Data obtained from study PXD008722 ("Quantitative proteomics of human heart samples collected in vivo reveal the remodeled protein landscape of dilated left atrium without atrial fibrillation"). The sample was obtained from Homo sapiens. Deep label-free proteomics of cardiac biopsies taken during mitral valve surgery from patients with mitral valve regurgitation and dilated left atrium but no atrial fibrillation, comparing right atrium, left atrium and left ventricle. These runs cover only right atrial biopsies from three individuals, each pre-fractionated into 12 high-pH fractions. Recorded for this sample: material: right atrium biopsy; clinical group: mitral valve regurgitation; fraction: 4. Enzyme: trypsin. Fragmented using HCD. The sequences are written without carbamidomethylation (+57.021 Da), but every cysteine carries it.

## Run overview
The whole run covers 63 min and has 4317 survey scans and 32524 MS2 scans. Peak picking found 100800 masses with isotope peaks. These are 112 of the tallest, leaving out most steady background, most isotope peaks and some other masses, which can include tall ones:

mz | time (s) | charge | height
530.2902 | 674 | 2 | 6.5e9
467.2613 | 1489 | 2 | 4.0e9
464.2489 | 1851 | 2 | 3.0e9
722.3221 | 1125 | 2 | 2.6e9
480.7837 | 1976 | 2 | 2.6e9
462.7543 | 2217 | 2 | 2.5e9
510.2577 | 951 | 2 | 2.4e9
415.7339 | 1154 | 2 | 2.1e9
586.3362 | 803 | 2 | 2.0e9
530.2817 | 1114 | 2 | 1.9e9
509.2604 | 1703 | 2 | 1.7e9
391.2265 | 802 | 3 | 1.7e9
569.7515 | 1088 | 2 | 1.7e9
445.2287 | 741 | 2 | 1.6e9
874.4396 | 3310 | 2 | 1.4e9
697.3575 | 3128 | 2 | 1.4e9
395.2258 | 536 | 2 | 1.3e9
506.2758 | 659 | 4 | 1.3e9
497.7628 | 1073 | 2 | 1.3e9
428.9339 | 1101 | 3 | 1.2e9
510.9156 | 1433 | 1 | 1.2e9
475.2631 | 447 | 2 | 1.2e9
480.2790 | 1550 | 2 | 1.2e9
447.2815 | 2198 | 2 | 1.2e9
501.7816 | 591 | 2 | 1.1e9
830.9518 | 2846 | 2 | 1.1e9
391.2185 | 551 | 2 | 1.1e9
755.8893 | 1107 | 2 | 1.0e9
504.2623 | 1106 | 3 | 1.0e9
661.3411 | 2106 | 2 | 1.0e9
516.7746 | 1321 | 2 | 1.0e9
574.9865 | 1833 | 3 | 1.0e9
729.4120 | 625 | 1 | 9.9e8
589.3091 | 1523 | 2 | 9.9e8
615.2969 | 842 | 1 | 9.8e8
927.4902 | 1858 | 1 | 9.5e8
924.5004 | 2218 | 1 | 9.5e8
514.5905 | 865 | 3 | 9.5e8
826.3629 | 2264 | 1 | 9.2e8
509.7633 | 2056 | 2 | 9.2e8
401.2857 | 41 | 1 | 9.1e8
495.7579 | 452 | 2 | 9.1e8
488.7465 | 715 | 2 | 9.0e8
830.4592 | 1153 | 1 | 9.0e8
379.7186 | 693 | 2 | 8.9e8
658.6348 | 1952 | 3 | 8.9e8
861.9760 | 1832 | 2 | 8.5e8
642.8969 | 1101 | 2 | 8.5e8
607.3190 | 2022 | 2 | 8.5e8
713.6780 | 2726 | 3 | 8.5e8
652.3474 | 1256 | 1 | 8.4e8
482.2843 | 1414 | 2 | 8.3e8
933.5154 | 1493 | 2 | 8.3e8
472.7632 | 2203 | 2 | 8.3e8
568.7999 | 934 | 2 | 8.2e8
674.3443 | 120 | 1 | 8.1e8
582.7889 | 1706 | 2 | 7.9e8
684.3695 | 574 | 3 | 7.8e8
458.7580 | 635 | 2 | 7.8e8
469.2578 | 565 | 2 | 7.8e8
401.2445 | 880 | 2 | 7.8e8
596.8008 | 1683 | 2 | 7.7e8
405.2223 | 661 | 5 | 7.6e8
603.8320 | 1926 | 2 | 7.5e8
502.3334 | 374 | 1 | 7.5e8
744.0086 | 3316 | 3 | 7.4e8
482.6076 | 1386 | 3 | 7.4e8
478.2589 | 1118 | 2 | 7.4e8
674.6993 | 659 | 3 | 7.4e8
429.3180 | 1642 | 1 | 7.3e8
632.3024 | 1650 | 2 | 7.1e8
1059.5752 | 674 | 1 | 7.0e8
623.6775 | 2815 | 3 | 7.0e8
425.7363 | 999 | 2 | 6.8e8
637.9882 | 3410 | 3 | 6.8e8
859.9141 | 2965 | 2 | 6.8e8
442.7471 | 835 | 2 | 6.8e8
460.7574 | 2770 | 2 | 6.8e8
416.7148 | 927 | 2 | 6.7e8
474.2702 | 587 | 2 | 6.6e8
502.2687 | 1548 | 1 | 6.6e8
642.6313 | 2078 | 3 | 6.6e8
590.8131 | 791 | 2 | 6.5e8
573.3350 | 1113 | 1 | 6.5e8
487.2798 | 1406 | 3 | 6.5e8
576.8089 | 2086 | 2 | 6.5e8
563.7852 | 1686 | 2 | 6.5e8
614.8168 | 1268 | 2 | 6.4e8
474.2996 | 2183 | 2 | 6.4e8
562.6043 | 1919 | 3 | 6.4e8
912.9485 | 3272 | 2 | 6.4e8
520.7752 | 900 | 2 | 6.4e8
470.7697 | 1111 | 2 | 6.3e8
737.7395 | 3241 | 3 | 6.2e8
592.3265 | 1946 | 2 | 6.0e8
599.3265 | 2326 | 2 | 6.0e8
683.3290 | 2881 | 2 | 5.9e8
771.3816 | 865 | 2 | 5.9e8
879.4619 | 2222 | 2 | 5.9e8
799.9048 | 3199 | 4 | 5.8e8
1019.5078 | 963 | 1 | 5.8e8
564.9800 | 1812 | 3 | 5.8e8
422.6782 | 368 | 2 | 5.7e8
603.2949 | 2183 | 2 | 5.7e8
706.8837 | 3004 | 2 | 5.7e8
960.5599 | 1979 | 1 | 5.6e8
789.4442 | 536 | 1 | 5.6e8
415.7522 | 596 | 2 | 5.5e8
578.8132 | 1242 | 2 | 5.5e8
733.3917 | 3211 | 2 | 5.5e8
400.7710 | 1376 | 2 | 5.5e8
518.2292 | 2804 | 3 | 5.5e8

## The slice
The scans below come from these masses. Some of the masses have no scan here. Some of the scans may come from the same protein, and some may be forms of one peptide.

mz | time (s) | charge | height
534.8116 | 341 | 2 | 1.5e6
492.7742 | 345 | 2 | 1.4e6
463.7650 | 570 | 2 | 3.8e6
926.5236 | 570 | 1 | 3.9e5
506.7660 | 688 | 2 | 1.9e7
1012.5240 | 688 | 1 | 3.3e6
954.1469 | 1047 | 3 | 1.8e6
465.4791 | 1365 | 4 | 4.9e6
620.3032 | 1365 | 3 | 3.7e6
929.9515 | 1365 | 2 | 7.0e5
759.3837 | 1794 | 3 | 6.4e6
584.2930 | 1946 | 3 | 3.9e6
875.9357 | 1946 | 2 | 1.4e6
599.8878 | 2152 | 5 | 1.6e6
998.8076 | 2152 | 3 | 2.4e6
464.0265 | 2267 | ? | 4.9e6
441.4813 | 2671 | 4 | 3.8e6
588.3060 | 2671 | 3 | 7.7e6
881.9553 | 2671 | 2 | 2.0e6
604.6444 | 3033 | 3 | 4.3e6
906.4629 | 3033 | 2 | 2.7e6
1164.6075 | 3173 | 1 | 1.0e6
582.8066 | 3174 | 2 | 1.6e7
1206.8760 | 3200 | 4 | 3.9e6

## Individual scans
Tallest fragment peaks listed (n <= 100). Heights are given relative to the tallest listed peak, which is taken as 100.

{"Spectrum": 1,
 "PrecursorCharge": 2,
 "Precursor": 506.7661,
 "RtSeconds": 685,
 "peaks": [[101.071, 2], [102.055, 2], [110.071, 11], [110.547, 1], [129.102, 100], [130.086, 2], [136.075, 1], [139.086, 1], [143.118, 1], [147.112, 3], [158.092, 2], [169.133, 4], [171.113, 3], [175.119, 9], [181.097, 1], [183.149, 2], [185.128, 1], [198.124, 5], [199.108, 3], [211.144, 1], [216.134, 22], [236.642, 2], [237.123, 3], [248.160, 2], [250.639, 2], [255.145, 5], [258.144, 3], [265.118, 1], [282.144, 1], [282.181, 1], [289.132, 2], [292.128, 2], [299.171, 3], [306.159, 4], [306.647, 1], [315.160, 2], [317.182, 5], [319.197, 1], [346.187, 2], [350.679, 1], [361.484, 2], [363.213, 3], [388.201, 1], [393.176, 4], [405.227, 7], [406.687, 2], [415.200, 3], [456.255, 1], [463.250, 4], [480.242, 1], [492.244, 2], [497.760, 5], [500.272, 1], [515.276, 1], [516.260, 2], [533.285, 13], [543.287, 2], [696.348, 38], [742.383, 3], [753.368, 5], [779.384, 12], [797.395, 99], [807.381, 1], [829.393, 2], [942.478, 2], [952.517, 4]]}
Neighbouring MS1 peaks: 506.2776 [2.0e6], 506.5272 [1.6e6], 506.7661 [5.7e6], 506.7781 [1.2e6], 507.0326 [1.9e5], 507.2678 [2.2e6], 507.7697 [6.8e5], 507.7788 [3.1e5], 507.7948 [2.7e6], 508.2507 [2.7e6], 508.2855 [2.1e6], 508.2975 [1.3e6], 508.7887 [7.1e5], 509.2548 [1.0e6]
What each peak is: 175.119 (y_1 +R), 306.159 (y_2 +M), 405.227 (y_3 +V), 533.285 (y_4 +Q), 696.348 (y_5 +Y), 797.395 (y_6 +T), 463.250 (y_7^2 +K), 216.134 (b_2 +SK), 317.182 (b_3 +T), 480.242 (b_4 +Y), 158.092 (y_1-NH3), 289.132 (y_2-NH3), 388.201 (y_3-NH3), 515.276 (y_4-H2O), 516.260 (y_4-NH3), 779.384 (y_6-H2O), 198.124 (b_2-H2O), 199.108 (b_2-NH3), 299.171 (b_3-H2O), 497.760 (prec-H2O^2), 237.123 (int. TY-CO), 265.118 (int. TY), 292.128 (int. YQ), 393.176 (int. TYQ), 492.244 (int. TYQV), 101.071 (imm(Q)), 136.075 (imm(Y))
Peptide matches: {"SKTYQVMR": "near certain, 99%"}
From: Musculoskeletal embryonic nuclear protein 1 (MUSTN1, Q8IVN3)

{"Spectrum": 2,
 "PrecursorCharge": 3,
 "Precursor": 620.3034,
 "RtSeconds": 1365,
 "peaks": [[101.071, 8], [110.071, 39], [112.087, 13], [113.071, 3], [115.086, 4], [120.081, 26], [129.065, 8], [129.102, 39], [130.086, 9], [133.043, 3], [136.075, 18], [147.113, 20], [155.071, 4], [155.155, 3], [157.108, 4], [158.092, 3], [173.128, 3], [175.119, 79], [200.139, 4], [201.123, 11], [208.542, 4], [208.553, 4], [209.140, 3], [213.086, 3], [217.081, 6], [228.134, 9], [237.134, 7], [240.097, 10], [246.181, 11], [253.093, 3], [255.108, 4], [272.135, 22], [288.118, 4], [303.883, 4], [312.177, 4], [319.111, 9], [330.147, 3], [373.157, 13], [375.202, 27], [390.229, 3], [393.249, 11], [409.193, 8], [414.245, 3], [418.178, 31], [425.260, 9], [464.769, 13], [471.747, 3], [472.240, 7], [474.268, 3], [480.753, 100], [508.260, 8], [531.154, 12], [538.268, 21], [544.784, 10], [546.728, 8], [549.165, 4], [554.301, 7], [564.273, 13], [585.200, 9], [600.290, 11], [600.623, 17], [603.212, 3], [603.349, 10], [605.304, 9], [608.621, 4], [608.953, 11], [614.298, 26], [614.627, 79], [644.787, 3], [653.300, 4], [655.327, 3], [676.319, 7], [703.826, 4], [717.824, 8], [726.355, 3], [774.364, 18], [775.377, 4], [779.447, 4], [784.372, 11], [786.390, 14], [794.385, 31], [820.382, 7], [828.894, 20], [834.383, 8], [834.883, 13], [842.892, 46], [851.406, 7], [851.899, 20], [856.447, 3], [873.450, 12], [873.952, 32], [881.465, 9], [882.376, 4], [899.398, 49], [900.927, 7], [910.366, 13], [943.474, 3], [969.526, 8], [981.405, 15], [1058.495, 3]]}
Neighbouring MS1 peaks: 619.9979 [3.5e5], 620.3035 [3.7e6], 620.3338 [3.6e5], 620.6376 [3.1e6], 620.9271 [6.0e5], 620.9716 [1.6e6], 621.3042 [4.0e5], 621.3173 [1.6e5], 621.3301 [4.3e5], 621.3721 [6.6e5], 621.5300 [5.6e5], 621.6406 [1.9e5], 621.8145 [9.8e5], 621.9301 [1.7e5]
What each peak is: 175.119 (y_1 +R), 312.177 (y_2 +H), 425.260 (y_3 +L), 554.301 (y_4 +E), 480.753 (y_7^2 +SYR), 538.268 (y_8^2 +D), 676.319 (y_10^2 +FE), 794.385 (y_12^2 +HV), 851.899 (y_13^2 +D), 272.135 (b_2 +RD), 409.193 (b_3 +H), 508.260 (b_4 +V), 655.327 (b_5 +F), 784.372 (b_6 +E), 899.398 (b_7 +D), 653.300 (b_10^2 +SYR), 717.824 (b_11^2 +E), 774.364 (b_12^2 +L), 842.892 (b_13^2 +H), 157.108 (y_1-H2O), 158.092 (y_1-NH3), 856.447 (y_6-NH3), 943.474 (y_7-NH3), 471.747 (y_7-H2O^2), 472.240 (y_7-NH3^2), 1058.495 (y_8-NH3), 255.108 (b_2-NH3), 882.376 (b_7-NH3), 644.787 (b_10-NH3^2), 834.383 (b_13-NH3^2), 614.298 (prec-H2O^3), 614.627 (prec-NH3^3), 209.140 (int. HV-CO), 237.134 (int. HV), 253.093 (int. DH), 110.071 (imm(H)), 112.087 (imm(R-NH3)), 120.081 (imm(F)), 136.075 (imm(Y)), 834.883 (b_13-NH3^2+i)
Peptide matches: {"RDHVFEDSYRELHR": "near certain, 99%"}
From: E3 ubiquitin-protein ligase HUWE1 (HUWE1, Q7Z6Z7)

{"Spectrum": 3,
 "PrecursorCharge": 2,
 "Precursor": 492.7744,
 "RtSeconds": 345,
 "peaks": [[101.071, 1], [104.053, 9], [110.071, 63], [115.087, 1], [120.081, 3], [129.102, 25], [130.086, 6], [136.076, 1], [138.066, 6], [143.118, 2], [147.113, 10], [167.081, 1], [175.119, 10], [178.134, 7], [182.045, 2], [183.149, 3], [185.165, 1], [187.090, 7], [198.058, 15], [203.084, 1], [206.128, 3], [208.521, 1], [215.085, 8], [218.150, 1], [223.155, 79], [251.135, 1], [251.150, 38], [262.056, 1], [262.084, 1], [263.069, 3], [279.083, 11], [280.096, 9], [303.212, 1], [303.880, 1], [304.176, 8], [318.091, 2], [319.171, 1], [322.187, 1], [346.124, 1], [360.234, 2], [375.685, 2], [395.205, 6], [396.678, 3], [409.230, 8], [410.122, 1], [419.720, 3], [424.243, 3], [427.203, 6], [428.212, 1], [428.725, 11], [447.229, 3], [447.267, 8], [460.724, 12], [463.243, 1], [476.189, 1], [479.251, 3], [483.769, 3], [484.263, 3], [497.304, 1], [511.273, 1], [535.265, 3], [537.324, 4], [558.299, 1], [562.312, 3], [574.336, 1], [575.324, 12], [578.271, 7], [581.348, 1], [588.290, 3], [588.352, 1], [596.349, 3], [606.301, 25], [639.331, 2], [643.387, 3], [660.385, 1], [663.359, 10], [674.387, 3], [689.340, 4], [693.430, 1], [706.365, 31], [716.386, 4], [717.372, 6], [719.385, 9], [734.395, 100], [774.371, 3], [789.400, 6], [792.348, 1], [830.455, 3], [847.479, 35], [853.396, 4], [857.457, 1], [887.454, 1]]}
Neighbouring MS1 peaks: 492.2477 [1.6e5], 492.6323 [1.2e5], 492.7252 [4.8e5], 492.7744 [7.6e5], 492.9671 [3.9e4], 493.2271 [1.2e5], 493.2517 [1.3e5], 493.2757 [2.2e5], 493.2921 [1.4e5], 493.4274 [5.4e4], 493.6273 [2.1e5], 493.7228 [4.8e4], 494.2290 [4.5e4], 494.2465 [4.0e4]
What each peak is: 147.113 (y_1 +K), 303.212 (y_2 +R), 463.243 (y_3 +C), 562.312 (y_4 +V), 663.359 (y_5 +T), 734.395 (y_6 +A), 847.479 (y_7 +I), 424.243 (y_7^2), 251.150 (b_2 +HI), 322.187 (b_3 +A), 419.720 (b_7^2), 129.102 (y_1-H2O), 130.086 (y_1-NH3), 716.386 (y_6-H2O), 717.372 (y_6-NH3), 830.455 (y_7-NH3), 304.176 (b_3-H2O), 223.155 (a_2), 483.769 (prec-H2O^2), 484.263 (prec-NH3^2), 110.071 (imm(H))
Peptide matches: {"HIATVCRK": "near certain, 99%"}
From: EGF domain-specific O-linked N-acetylglucosamine transferase (EOGT, Q5NDL2)

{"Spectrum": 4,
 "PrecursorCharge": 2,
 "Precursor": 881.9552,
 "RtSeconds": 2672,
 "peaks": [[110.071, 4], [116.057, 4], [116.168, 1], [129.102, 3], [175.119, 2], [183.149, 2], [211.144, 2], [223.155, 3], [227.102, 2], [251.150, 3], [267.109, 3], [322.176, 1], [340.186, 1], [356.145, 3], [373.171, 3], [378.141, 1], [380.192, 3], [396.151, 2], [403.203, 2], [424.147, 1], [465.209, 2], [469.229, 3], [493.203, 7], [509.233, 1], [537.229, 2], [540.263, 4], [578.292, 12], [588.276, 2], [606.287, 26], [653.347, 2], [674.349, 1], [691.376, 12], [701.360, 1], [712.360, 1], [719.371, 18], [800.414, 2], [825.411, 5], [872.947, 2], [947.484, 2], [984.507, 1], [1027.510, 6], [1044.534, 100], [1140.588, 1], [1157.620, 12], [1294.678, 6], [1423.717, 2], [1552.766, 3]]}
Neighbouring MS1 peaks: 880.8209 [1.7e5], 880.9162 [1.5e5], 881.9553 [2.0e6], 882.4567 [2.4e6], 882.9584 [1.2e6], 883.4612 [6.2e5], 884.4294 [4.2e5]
What each peak is: 175.119 (y_1 +R), 403.203 (y_3 +NN), 540.263 (y_4 +H), 653.347 (y_5 +L), 800.414 (y_6 +F), 947.484 (y_7 +F), 1044.534 (y_8 +P), 1157.620 (y_9 +I), 1294.678 (y_10 +H), 1423.717 (y_11 +E), 712.360 (y_11^2), 1552.766 (y_12 +E), 825.411 (y_13^2 +P), 211.144 (b_2 +LP), 340.186 (b_3 +E), 469.229 (b_4 +E), 606.287 (b_5 +H), 719.371 (b_6 +I), 1027.510 (y_8-NH3), 1140.588 (y_9-NH3), 322.176 (b_3-H2O), 588.276 (b_5-H2O), 701.360 (b_6-H2O), 183.149 (a_2), 578.292 (a_5), 691.376 (a_6), 872.947 (prec-H2O^2), 223.155 (int. HI-CO), 227.102 (int. PE), 251.150 (int. HI), 267.109 (int. EH), 356.145 (int. PEE), 378.141 (int. EEH-H2O), 380.192 (int. EHI), 396.151 (int. EEH), 493.203 (int. PEEH), 509.233 (int. EEHI), 110.071 (imm(H))
Peptide matches: {"LPEEHIPFFLHNNR": "near certain, 99%"}
From: EGF domain-specific O-linked N-acetylglucosamine transferase (EOGT, Q5NDL2)

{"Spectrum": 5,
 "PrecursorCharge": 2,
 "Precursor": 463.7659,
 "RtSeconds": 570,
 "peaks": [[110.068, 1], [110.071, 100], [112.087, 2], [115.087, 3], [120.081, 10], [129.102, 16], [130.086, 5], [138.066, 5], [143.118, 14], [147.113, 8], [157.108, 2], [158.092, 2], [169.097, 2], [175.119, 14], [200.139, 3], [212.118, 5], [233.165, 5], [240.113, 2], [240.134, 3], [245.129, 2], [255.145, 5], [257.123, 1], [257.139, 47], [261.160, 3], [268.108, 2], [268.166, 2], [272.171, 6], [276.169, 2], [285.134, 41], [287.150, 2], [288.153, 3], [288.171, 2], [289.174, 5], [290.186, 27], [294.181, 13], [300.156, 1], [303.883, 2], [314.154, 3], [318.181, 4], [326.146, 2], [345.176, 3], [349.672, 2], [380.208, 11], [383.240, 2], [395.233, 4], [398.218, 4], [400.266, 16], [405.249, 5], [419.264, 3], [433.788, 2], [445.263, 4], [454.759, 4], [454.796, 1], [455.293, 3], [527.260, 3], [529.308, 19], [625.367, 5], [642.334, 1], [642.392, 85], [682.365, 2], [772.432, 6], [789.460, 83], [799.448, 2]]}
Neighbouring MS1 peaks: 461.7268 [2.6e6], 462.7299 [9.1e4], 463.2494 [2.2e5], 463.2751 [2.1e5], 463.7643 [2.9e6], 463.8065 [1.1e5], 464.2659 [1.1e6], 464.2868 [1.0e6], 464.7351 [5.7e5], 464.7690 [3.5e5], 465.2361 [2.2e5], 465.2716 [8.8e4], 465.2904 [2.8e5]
What each peak is: 175.119 (y_1 +R), 272.171 (y_2 +P), 400.266 (y_3 +K), 529.308 (y_4 +E), 642.392 (y_5 +I), 789.460 (y_6 +F), 395.233 (y_6^2), 285.134 (b_2 +HF), 398.218 (b_3 +I), 527.260 (b_4 +E), 157.108 (y_1-H2O), 158.092 (y_1-NH3), 255.145 (y_2-NH3), 383.240 (y_3-NH3), 625.367 (y_5-NH3), 772.432 (y_6-NH3), 380.208 (b_3-H2O), 257.139 (a_2), 454.759 (prec-H2O^2), 233.165 (int. FI-CO), 261.160 (int. FI), 110.071 (imm(H)), 112.087 (imm(R-NH3)), 120.081 (imm(F))
Peptide matches: {"HFIEKPR": "near certain, 99%"}
From: NBAS subunit of NRZ tethering complex (NBAS, A2RRP1)

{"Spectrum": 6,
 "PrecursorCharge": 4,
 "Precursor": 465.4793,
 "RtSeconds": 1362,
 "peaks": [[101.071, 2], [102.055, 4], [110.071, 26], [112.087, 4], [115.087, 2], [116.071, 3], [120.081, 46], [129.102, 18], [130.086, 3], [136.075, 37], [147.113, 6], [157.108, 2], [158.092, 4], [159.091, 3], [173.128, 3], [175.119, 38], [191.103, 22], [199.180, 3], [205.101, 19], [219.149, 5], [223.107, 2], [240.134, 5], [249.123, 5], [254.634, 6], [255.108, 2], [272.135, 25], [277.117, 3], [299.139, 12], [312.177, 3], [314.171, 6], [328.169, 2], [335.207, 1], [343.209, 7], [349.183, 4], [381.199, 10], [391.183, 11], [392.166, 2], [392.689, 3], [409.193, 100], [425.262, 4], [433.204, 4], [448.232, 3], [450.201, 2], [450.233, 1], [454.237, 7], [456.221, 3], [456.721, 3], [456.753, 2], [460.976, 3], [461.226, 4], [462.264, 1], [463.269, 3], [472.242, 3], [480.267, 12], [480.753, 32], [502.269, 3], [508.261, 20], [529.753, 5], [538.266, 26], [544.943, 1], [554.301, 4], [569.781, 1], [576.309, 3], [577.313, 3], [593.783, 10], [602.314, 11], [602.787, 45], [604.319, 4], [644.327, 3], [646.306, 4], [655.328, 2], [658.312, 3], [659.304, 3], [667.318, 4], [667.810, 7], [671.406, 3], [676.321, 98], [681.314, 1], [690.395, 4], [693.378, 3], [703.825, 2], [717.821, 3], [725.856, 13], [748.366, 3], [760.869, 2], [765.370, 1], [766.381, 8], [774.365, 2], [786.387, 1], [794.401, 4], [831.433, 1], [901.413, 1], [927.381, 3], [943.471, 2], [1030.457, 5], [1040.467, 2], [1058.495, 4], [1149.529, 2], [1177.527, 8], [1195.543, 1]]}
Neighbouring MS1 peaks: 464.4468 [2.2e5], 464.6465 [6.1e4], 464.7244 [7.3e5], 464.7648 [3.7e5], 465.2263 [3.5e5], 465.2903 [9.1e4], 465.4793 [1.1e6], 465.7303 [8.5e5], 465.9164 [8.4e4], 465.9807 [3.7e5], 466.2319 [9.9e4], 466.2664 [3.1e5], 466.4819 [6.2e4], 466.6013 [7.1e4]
Same neutral mass as scan 2, at another charge and at about the same time. Shared peaks include that scan's b_12^2, y_1, y_2, y_3, y_4, y_7^2, y_8^2 and y_10^2.
What each peak is: 175.119 (y_1 +R), 312.177 (y_2 +H), 425.262 (y_3 +L), 554.301 (y_4 +E), 480.753 (y_7^2 +SYR), 538.266 (y_8^2 +D), 602.787 (y_9^2 +E), 676.321 (y_10^2 +F), 725.856 (y_11^2 +V), 272.135 (b_2 +RD), 409.193 (b_3 +H), 205.101 (b_3^2), 508.261 (b_4 +V), 254.634 (b_4^2), 655.328 (b_5 +F), 328.169 (b_5^2), 392.689 (b_6^2 +E), 450.201 (b_7^2 +D), 717.821 (b_11^2), 774.365 (b_12^2 +L), 157.108 (y_1-H2O), 158.092 (y_1-NH3), 693.378 (y_5-NH3), 943.471 (y_7-NH3), 472.242 (y_7-NH3^2), 1058.495 (y_8-NH3), 529.753 (y_8-NH3^2), 593.783 (y_9-H2O^2), 667.318 (y_10-H2O^2), 667.810 (y_10-NH3^2), 255.108 (b_2-NH3), 391.183 (b_3-H2O), 392.166 (b_3-NH3), 381.199 (a_3), 480.267 (a_4), 460.976 (prec-H2O^4), 461.226 (prec-NH3^4), 249.123 (int. FE-CO), 277.117 (int. FE), 102.055 (imm(E)), 110.071 (imm(H)), 112.087 (imm(R-NH3)), 120.081 (imm(F)), 136.075 (imm(Y))
Peptide matches: {"RDHVFEDSYRELHR": "near certain, 99%"}
From: E3 ubiquitin-protein ligase HUWE1 (HUWE1, Q7Z6Z7)

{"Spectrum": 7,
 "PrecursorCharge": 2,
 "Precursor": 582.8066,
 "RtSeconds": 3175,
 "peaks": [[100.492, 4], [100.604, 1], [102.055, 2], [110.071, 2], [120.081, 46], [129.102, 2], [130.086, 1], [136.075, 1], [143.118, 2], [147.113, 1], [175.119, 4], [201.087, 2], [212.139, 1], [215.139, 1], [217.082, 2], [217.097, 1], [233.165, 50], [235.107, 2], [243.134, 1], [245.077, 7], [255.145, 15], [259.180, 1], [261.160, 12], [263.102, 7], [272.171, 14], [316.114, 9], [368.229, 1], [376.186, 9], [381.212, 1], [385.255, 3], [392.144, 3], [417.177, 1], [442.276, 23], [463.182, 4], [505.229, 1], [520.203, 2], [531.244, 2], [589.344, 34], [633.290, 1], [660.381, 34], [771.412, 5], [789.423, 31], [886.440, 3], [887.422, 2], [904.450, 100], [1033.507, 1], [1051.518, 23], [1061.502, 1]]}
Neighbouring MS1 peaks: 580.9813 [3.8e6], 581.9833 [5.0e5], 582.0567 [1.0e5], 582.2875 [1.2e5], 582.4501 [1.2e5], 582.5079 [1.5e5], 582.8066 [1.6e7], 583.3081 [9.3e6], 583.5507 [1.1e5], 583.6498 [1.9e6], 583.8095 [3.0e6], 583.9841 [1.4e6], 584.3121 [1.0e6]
What each peak is: 175.119 (y_1 +R), 272.171 (y_2 +P), 385.255 (y_3 +L), 442.276 (y_4 +G), 589.344 (y_5 +F), 660.381 (y_6 +A), 789.423 (y_7 +Q[+0.9840]), 904.450 (y_8 +D), 1051.518 (y_9 +F), 261.160 (b_2 +LF), 376.186 (b_3 +D), 505.229 (b_4 +Q[+0.9840]), 255.145 (y_2-NH3), 368.229 (y_3-NH3), 886.440 (y_8-H2O), 887.422 (y_8-NH3), 1033.507 (y_9-H2O), 233.165 (a_2), 201.087 (int. Q[+0.9840]A), 217.082 (int. DQ[+0.9840]-CO), 235.107 (int. FD-CO), 245.077 (int. DQ[+0.9840]), 263.102 (int. FD), 316.114 (int. DQ[+0.9840]A), 392.144 (int. FDQ[+0.9840]), 463.182 (int. FDQ[+0.9840]A), 120.081 (imm(F))
Peptide matches: {"LFDQ[+0.9840]AFGLPR": "near certain, 99%"}
From: Heat shock protein beta-1 (HSPB1, P04792)

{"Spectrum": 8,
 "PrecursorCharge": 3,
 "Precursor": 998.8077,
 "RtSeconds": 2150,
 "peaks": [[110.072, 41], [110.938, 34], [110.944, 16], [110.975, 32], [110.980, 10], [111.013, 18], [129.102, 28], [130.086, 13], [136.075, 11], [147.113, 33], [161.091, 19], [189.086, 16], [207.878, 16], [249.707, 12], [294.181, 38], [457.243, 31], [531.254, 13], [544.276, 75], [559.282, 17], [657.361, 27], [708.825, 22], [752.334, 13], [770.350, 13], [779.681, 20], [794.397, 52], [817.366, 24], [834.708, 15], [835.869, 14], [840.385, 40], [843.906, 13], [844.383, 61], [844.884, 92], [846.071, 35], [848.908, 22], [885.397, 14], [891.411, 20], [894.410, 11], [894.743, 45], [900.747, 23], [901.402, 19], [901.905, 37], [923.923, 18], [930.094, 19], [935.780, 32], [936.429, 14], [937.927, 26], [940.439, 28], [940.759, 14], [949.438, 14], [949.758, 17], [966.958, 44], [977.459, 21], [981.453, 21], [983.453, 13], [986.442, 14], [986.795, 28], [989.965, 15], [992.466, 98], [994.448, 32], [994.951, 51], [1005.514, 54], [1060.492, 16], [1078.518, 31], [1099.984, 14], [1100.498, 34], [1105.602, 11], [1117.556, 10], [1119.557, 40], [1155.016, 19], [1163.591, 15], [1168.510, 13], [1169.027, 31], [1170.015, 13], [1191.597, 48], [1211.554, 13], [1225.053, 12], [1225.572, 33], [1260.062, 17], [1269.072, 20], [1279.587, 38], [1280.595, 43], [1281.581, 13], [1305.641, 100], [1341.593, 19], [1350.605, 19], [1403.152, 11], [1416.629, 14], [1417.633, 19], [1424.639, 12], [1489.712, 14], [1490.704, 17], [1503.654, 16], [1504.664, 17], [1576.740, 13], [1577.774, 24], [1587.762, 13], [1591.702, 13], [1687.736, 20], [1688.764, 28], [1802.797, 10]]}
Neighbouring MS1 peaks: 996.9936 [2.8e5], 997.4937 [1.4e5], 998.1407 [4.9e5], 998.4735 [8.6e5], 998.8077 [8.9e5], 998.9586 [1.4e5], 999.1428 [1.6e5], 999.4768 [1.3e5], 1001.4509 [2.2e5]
What each peak is: 147.113 (y_1 +K), 294.181 (y_2 +F), 457.243 (y_3 +Y), 544.276 (y_4 +S), 657.361 (y_5 +L), 1005.514 (y_8 +PNH), 1119.557 (y_9 +N), 1279.587 (y_10 +C), 1416.629 (y_11 +H), 708.825 (y_11^2), 1503.654 (y_12 +S), 752.334 (y_12^2), 1687.736 (y_14 +PS), 844.383 (y_14^2), 901.402 (y_15^2 +N), 189.086 (b_2 +TS), 977.459 (b_9), 1078.518 (b_10 +T), 1191.597 (b_11 +I), 1305.641 (b_12 +N), 1489.712 (b_14 +PS), 1576.740 (b_15 +S), 994.448 (b_18^2 +HCN), 1099.984 (b_20^2 +PN), 1168.510 (b_21^2 +H), 1225.053 (b_22^2 +L), 129.102 (y_1-H2O), 130.086 (y_1-NH3), 835.869 (y_14-NH3^2), 949.438 (y_16-NH3^2), 1060.492 (b_10-H2O), 531.254 (b_10-NH3^2), 848.908 (b_16-NH3^2), 1260.062 (b_23-NH3^2), 1341.593 (b_24-NH3^2), 161.091 (a_2), 992.466 (prec-NH3^3), 110.072 (imm(H)), 136.075 (imm(Y)), 844.884 (y_14^2+i), 901.905 (y_15^2+i), 994.951 (b_18^2+i), 1280.595 (y_10+i), 1417.633 (y_11+i), 1490.704 (b_14+i), 1504.664 (y_12+i)
Peptide matches: {"TSPGDRVTYTINPSSHCNPNHLSYFK selected as M+2": "near certain, 98%"}
From: E3 ubiquitin-protein ligase HUWE1 (HUWE1, Q7Z6Z7)

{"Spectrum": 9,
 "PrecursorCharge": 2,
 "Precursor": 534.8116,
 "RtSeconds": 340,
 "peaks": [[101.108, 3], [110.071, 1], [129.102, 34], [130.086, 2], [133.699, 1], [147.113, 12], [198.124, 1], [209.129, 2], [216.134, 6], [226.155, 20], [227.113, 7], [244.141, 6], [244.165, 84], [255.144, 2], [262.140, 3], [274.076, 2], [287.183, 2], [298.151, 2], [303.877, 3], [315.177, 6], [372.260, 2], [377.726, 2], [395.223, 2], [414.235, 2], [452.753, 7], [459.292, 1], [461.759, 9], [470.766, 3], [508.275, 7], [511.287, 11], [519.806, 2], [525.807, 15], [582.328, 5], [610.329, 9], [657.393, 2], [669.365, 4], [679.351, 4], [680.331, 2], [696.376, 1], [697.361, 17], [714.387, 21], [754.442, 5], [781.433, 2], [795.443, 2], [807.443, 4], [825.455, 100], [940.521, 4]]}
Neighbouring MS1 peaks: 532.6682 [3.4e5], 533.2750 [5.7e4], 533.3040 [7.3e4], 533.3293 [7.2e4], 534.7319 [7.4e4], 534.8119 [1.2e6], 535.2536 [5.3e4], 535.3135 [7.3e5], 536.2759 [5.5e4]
What each peak is: 147.113 (y_1 +K), 244.165 (y_2 +P), 372.260 (y_3 +K), 459.292 (y_4 +S), 657.393 (y_6 +PT), 754.442 (y_7 +P), 377.726 (y_7^2), 244.141 (b_2 +SR), 315.177 (b_3 +A), 255.144 (b_5^2 +PP), 610.329 (b_6 +T), 697.361 (b_7 +S), 825.455 (b_8 +K), 461.759 (b_9^2 +P), 129.102 (y_1-H2O), 130.086 (y_1-NH3), 226.155 (y_2-H2O), 227.113 (b_2-NH3), 298.151 (b_3-NH3), 679.351 (b_7-H2O), 680.331 (b_7-NH3), 807.443 (b_8-H2O), 452.753 (b_9-H2O^2), 287.183 (a_3), 669.365 (a_7), 525.807 (prec-H2O^2), 198.124 (int. SK-H2O), 216.134 (int. SK), 414.235 (int. PTSK), 511.287 (int. PPTSK), 101.108 (imm(K))
Peptide matches: {"SRAPPTSKPK": "near certain, 99%"}
From: Ankyrin repeat and SAM domain-containing protein 1A (ANKS1A, Q92625)

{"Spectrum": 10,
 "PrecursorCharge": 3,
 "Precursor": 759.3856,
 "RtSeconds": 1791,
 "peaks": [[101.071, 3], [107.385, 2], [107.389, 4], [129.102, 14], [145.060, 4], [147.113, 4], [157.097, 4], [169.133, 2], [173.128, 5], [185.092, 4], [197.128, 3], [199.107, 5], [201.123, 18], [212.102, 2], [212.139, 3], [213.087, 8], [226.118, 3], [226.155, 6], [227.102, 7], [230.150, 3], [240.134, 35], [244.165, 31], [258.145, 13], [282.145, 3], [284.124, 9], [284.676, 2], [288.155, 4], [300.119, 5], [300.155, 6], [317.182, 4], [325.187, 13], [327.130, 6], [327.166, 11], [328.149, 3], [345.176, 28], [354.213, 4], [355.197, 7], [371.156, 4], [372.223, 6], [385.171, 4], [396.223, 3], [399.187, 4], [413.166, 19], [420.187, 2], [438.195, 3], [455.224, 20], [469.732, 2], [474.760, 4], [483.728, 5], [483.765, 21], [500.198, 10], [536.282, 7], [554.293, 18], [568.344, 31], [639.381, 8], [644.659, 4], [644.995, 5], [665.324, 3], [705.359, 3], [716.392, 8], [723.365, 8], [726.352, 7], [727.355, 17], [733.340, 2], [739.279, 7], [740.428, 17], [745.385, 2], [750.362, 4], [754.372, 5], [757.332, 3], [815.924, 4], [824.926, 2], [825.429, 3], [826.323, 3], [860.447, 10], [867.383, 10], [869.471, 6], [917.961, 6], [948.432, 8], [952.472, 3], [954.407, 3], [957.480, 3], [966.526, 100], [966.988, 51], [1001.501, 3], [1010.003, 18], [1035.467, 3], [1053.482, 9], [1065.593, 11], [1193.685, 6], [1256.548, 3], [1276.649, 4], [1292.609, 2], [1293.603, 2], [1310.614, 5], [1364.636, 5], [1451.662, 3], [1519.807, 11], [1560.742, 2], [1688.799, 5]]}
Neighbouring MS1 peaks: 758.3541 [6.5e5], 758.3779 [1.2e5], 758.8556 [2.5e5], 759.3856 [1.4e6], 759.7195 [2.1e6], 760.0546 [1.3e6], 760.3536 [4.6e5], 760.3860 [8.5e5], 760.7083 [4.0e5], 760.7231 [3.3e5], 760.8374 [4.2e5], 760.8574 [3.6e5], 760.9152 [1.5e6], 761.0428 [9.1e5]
What each peak is: 147.113 (y_1 +K), 244.165 (y_2 +P), 372.223 (y_3 +Q), 568.344 (y_5 +PV), 284.676 (y_5^2), 639.381 (y_6 +A), 740.428 (y_7 +T), 869.471 (y_8 +E), 966.526 (y_9 +P), 483.765 (y_9^2), 1065.593 (y_10 +V), 1193.685 (y_11 +K), 1519.807 (y_14 +PND), 824.926 (y_15^2 +E), 860.447 (y_16^2 +A), 917.961 (y_17^2 +D), 1010.003 (y_19^2 +SP), 145.060 (b_2 +GS), 258.145 (b_3 +I), 345.176 (b_4 +S), 757.332 (b_8), 1310.614 (b_13), 129.102 (y_1-H2O), 226.155 (y_2-H2O), 354.213 (y_3-H2O), 355.197 (y_3-NH3), 474.760 (y_9-H2O^2), 815.924 (y_15-H2O^2), 957.480 (y_18-H2O^2), 240.134 (b_3-H2O), 327.166 (b_4-H2O), 1292.609 (b_13-H2O), 1293.603 (b_13-NH3), 230.150 (a_3), 317.182 (a_4), 157.097 (int. SP-CO), 169.133 (int. VP-CO), 173.128 (int. SI-CO), 185.092 (int. SP), 197.128 (int. VP), 199.107 (int. EP-CO), 201.123 (int. SI), 212.102 (int. PN), 213.087 (int. PD), 226.118 (int. QP), 227.102 (int. EP), 284.124 (int. PDA), 288.155 (int. SIS), 300.119 (int. SPD), 325.187 (int. PVQ), 327.130 (int. PND), 328.149 (int. PET), 371.156 (int. SPDA), 396.223 (int. APVQ), 399.187 (int. PETA), 413.166 (int. PDAE), 455.224 (int. PNDK), 554.293 (int. PNDKV), 101.071 (imm(Q)), 825.429 (y_15^2+i)
Peptide matches: {"GSISPDAEPNDKVPETAPVQPK": "near certain, 99%"}
From: FH1/FH2 domain-containing protein 3 (FHOD3, Q2V2M9)

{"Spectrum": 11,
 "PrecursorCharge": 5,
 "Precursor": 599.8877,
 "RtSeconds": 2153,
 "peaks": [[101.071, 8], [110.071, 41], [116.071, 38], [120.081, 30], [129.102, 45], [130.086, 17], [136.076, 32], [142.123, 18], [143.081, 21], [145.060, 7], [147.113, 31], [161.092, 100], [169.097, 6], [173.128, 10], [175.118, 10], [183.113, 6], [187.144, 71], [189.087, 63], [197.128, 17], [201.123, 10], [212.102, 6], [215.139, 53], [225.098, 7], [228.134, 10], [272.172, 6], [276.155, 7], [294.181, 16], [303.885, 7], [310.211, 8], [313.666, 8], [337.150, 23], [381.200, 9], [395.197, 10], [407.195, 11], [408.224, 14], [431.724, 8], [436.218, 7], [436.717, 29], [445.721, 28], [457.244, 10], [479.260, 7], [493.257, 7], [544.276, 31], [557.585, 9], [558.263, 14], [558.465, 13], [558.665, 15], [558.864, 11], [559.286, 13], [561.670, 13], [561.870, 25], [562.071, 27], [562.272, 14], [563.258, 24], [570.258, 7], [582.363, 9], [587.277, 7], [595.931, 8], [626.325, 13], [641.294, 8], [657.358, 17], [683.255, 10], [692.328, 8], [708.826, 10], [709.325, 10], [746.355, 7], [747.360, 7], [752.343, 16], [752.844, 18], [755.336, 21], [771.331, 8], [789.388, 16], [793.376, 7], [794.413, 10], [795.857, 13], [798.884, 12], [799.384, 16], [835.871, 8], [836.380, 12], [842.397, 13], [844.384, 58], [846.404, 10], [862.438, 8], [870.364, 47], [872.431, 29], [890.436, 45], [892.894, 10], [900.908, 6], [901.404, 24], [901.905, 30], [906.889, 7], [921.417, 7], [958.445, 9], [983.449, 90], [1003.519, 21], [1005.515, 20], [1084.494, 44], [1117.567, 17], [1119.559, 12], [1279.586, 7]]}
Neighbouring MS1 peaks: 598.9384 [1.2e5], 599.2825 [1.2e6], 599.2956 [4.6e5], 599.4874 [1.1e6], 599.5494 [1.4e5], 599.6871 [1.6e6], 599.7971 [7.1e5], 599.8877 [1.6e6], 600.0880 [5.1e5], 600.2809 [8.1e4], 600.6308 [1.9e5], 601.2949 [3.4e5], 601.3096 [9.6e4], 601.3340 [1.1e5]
What each peak is: 147.113 (y_1 +K), 294.181 (y_2 +F), 457.244 (y_3 +Y), 544.276 (y_4 +S), 657.358 (y_5 +L), 794.413 (y_6 +H), 1005.515 (y_8 +PN), 1119.559 (y_9 +N), 1279.586 (y_10 +C), 708.826 (y_11^2 +H), 752.343 (y_12^2 +S), 795.857 (y_13^2 +S), 844.384 (y_14^2 +P), 563.258 (y_14^3), 901.404 (y_15^2 +N), 561.670 (y_24^5), 189.087 (b_2 +TS), 129.102 (y_1-H2O), 130.086 (y_1-NH3), 835.871 (y_14-NH3^2), 892.894 (y_15-NH3^2), 161.092 (a_2), 626.325 (int. PGDRVT), 683.255 (int. PSSHCN), 110.071 (imm(H)), 120.081 (imm(F)), 136.076 (imm(Y)), 561.870 (y_24^5+i), 562.071 (y_24^5+2i), 562.272 (y_24^5+3i), 709.325 (y_11^2+i), 752.844 (y_12^2+i), 836.380 (y_14-NH3^2+i), 901.905 (y_15^2+i)
Peptide matches: {"TSPGDRVTYTINPSSHCNPNHLSYFK selected as M+3": "near certain, 98%"}
From: E3 ubiquitin-protein ligase HUWE1 (HUWE1, Q7Z6Z7)

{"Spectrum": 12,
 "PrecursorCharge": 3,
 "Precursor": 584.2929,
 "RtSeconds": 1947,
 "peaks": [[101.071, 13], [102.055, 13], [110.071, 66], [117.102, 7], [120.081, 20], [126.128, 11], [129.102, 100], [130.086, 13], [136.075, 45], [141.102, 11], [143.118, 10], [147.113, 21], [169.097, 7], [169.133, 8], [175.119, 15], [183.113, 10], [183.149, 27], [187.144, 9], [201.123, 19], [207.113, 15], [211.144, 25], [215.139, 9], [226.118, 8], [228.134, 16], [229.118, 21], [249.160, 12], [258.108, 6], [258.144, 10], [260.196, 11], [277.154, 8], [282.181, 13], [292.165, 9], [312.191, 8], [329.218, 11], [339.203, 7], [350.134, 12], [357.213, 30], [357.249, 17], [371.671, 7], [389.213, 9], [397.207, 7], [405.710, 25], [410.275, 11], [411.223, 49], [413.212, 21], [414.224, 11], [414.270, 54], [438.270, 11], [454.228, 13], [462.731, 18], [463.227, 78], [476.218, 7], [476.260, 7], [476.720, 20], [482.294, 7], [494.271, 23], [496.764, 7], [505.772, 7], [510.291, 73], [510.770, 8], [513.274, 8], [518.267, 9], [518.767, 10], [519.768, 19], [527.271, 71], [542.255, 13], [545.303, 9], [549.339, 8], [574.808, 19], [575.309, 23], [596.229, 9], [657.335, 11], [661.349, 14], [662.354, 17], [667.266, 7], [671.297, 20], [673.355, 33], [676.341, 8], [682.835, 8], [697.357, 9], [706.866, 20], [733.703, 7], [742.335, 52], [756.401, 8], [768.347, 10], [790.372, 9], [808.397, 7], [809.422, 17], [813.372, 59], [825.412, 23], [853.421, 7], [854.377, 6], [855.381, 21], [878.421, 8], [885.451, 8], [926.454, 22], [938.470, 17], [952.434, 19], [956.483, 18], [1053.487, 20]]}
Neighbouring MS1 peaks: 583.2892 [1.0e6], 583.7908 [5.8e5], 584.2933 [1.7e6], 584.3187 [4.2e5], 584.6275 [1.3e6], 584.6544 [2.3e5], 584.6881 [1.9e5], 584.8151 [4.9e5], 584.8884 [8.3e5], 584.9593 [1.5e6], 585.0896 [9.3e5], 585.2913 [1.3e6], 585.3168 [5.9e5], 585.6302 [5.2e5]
What each peak is: 147.113 (y_1 +K), 413.212 (y_3 +HE), 207.113 (y_3^2), 542.255 (y_4 +E), 671.297 (y_5 +E), 742.335 (y_6 +A), 371.671 (y_6^2), 813.372 (y_7 +A), 926.454 (y_8 +L), 292.165 (b_2 +YK), 697.357 (b_5 +YLE), 825.412 (b_6 +Q), 129.102 (y_1-H2O), 130.086 (y_1-NH3), 258.144 (y_2-H2O), 101.071 (imm(Q)), 102.055 (imm(E)), 110.071 (imm(H)), 136.075 (imm(Y))
Peptide matches: {"YKYLEQLAAEEHEK": "near certain, 99%"}
From: FH1/FH2 domain-containing protein 3 (FHOD3, Q2V2M9)

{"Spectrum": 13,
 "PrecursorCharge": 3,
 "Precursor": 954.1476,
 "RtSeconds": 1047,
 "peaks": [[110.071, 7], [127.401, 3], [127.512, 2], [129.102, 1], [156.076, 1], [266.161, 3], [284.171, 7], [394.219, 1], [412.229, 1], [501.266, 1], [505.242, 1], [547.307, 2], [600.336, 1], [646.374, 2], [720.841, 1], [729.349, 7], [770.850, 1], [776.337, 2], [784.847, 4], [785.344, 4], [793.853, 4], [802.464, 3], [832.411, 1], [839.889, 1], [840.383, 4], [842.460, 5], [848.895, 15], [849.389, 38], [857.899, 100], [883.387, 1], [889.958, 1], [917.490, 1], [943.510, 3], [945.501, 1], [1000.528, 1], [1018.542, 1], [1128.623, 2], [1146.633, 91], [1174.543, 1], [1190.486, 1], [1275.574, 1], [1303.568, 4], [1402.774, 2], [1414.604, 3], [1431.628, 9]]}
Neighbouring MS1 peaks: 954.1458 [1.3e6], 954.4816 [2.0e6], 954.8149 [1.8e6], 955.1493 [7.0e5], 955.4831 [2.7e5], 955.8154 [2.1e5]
What each peak is: no assignments
Peptide matches: unknown

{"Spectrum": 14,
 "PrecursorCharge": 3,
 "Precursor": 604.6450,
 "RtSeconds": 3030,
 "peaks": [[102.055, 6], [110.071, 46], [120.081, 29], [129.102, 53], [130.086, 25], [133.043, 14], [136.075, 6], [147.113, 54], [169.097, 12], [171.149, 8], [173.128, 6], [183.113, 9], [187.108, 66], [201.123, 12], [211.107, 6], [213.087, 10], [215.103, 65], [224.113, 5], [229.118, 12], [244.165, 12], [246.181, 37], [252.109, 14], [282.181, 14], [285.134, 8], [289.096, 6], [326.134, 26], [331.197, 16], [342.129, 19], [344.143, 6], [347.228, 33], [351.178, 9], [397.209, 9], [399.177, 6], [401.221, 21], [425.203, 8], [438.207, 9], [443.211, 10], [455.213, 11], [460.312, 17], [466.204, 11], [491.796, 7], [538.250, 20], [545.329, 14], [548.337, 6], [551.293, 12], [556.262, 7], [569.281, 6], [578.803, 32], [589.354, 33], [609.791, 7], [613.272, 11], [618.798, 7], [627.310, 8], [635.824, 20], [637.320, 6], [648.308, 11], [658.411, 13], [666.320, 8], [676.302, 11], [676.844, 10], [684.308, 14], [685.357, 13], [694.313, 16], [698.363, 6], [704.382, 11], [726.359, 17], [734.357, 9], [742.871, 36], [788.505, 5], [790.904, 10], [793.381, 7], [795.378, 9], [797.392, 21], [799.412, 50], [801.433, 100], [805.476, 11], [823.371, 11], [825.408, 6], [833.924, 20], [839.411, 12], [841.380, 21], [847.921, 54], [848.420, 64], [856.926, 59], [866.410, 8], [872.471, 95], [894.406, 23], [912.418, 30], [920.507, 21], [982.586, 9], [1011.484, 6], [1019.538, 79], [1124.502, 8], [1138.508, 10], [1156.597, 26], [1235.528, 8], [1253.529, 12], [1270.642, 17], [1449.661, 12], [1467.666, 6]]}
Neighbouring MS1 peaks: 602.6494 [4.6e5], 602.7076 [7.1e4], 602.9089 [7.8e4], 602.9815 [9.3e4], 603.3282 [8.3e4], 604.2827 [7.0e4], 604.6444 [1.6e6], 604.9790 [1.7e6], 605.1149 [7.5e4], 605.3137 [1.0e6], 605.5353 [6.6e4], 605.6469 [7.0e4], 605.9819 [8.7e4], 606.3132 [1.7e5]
What each peak is: 147.113 (y_1 +K), 246.181 (y_2 +V), 347.228 (y_3 +T), 460.312 (y_4 +L), 589.354 (y_5 +E), 704.382 (y_6 +D), 801.433 (y_7 +P), 401.221 (y_7^2), 872.471 (y_8 +A), 1019.538 (y_9 +F), 1156.597 (y_10 +H), 578.803 (y_10^2), 1270.642 (y_11 +N), 635.824 (y_11^2), 685.357 (y_12^2 +V), 742.871 (y_13^2 +D), 799.412 (y_14^2 +L), 856.926 (y_15^2 +S[+27.9949]), 215.103 (b_2 +VS[+27.9949]), 443.211 (b_4 +LD), 793.381 (b_7 +VNH), 1011.484 (b_9 +FA), 129.102 (y_1-H2O), 130.086 (y_1-NH3), 627.310 (y_11-NH3^2), 676.844 (y_12-NH3^2), 734.357 (y_13-NH3^2), 790.904 (y_14-NH3^2), 847.921 (y_15-H2O^2), 848.420 (y_15-NH3^2), 425.203 (b_4-H2O), 187.108 (a_2), 169.097 (int. AP), 173.128 (int. TV-CO), 183.113 (int. TV-H2O), 201.123 (int. TV), 211.107 (int. S[+27.9949]L-H2O), 213.087 (int. PD), 224.113 (int. NH-CO), 229.118 (int. S[+27.9949]L), 252.109 (int. NH), 285.134 (int. HF), 326.134 (int. S[+27.9949]LD-H2O), 342.129 (int. PDE), 344.143 (int. S[+27.9949]LD), 351.178 (int. VNH), 399.177 (int. NHF), 455.213 (int. PDEL), 466.204 (int. DVNH), 556.262 (int. PDELT), 102.055 (imm(E)), 110.071 (imm(H)), 120.081 (imm(F))
Peptide matches: {"VS[+27.9949]LDVNHFAPDELTVK": "very likely, 90%"}
From: Heat shock protein beta-1 (HSPB1, P04792)

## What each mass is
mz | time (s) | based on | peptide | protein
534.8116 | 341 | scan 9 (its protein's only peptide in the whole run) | SRAPPTSKPK | ANKS1A (rests on one peptide)
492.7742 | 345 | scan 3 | HIATVCRK | EOGT
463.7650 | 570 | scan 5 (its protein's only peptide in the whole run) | HFIEKPR | NBAS (rests on one peptide)
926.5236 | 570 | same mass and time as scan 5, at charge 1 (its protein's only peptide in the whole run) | HFIEKPR | NBAS (rests on one peptide)
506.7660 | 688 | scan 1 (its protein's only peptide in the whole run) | SKTYQVMR | MUSTN1 (rests on one peptide)
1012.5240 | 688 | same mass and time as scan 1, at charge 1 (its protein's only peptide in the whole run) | SKTYQVMR | MUSTN1 (rests on one peptide)
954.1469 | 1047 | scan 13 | not assigned | -
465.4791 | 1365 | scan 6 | RDHVFEDSYRELHR | HUWE1
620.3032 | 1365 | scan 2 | RDHVFEDSYRELHR | HUWE1
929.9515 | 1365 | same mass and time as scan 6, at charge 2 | RDHVFEDSYRELHR | HUWE1
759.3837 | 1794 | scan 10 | GSISPDAEPNDKVPETAPVQPK | FHOD3
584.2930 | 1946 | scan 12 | YKYLEQLAAEEHEK | FHOD3
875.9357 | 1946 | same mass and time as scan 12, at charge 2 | YKYLEQLAAEEHEK | FHOD3
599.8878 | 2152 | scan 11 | TSPGDRVTYTINPSSHCNPNHLSYFK selected as M+3 | HUWE1
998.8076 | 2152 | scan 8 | TSPGDRVTYTINPSSHCNPNHLSYFK selected as M+2 | HUWE1
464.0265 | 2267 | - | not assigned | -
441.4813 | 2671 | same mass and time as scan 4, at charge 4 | LPEEHIPFFLHNNR | EOGT
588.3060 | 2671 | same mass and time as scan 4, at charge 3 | LPEEHIPFFLHNNR | EOGT
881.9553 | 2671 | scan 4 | LPEEHIPFFLHNNR | EOGT
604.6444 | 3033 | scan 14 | VS[+27.9949]LDVNHFAPDELTVK | HSPB1
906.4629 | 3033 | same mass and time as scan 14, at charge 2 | VS[+27.9949]LDVNHFAPDELTVK | HSPB1
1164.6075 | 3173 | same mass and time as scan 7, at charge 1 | LFDQ[+0.9840]AFGLPR | HSPB1
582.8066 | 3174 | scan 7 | LFDQ[+0.9840]AFGLPR | HSPB1
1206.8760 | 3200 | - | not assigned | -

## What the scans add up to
- Scans 2, 6, 8 and 11: 2 peptides of E3 ubiquitin-protein ligase HUWE1 (HUWE1, Q7Z6Z7). These scans cover residues 4023-4036 and 4083-4108 of its 4374 residues.
- Scans 3 and 4: 2 peptides of EGF domain-specific O-linked N-acetylglucosamine transferase (EOGT, Q5NDL2). These scans cover residues 42-63 of its 527 residues.
- Scans 7 and 14: 2 peptides of Heat shock protein beta-1 (HSPB1, P04792). These scans cover residues 28-37 and 97-112 of its 205 residues.
- Scans 10 and 12: 2 peptides of FH1/FH2 domain-containing protein 3 (FHOD3, Q2V2M9). These scans cover residues 483-496 and 760-781 of its 1422 residues.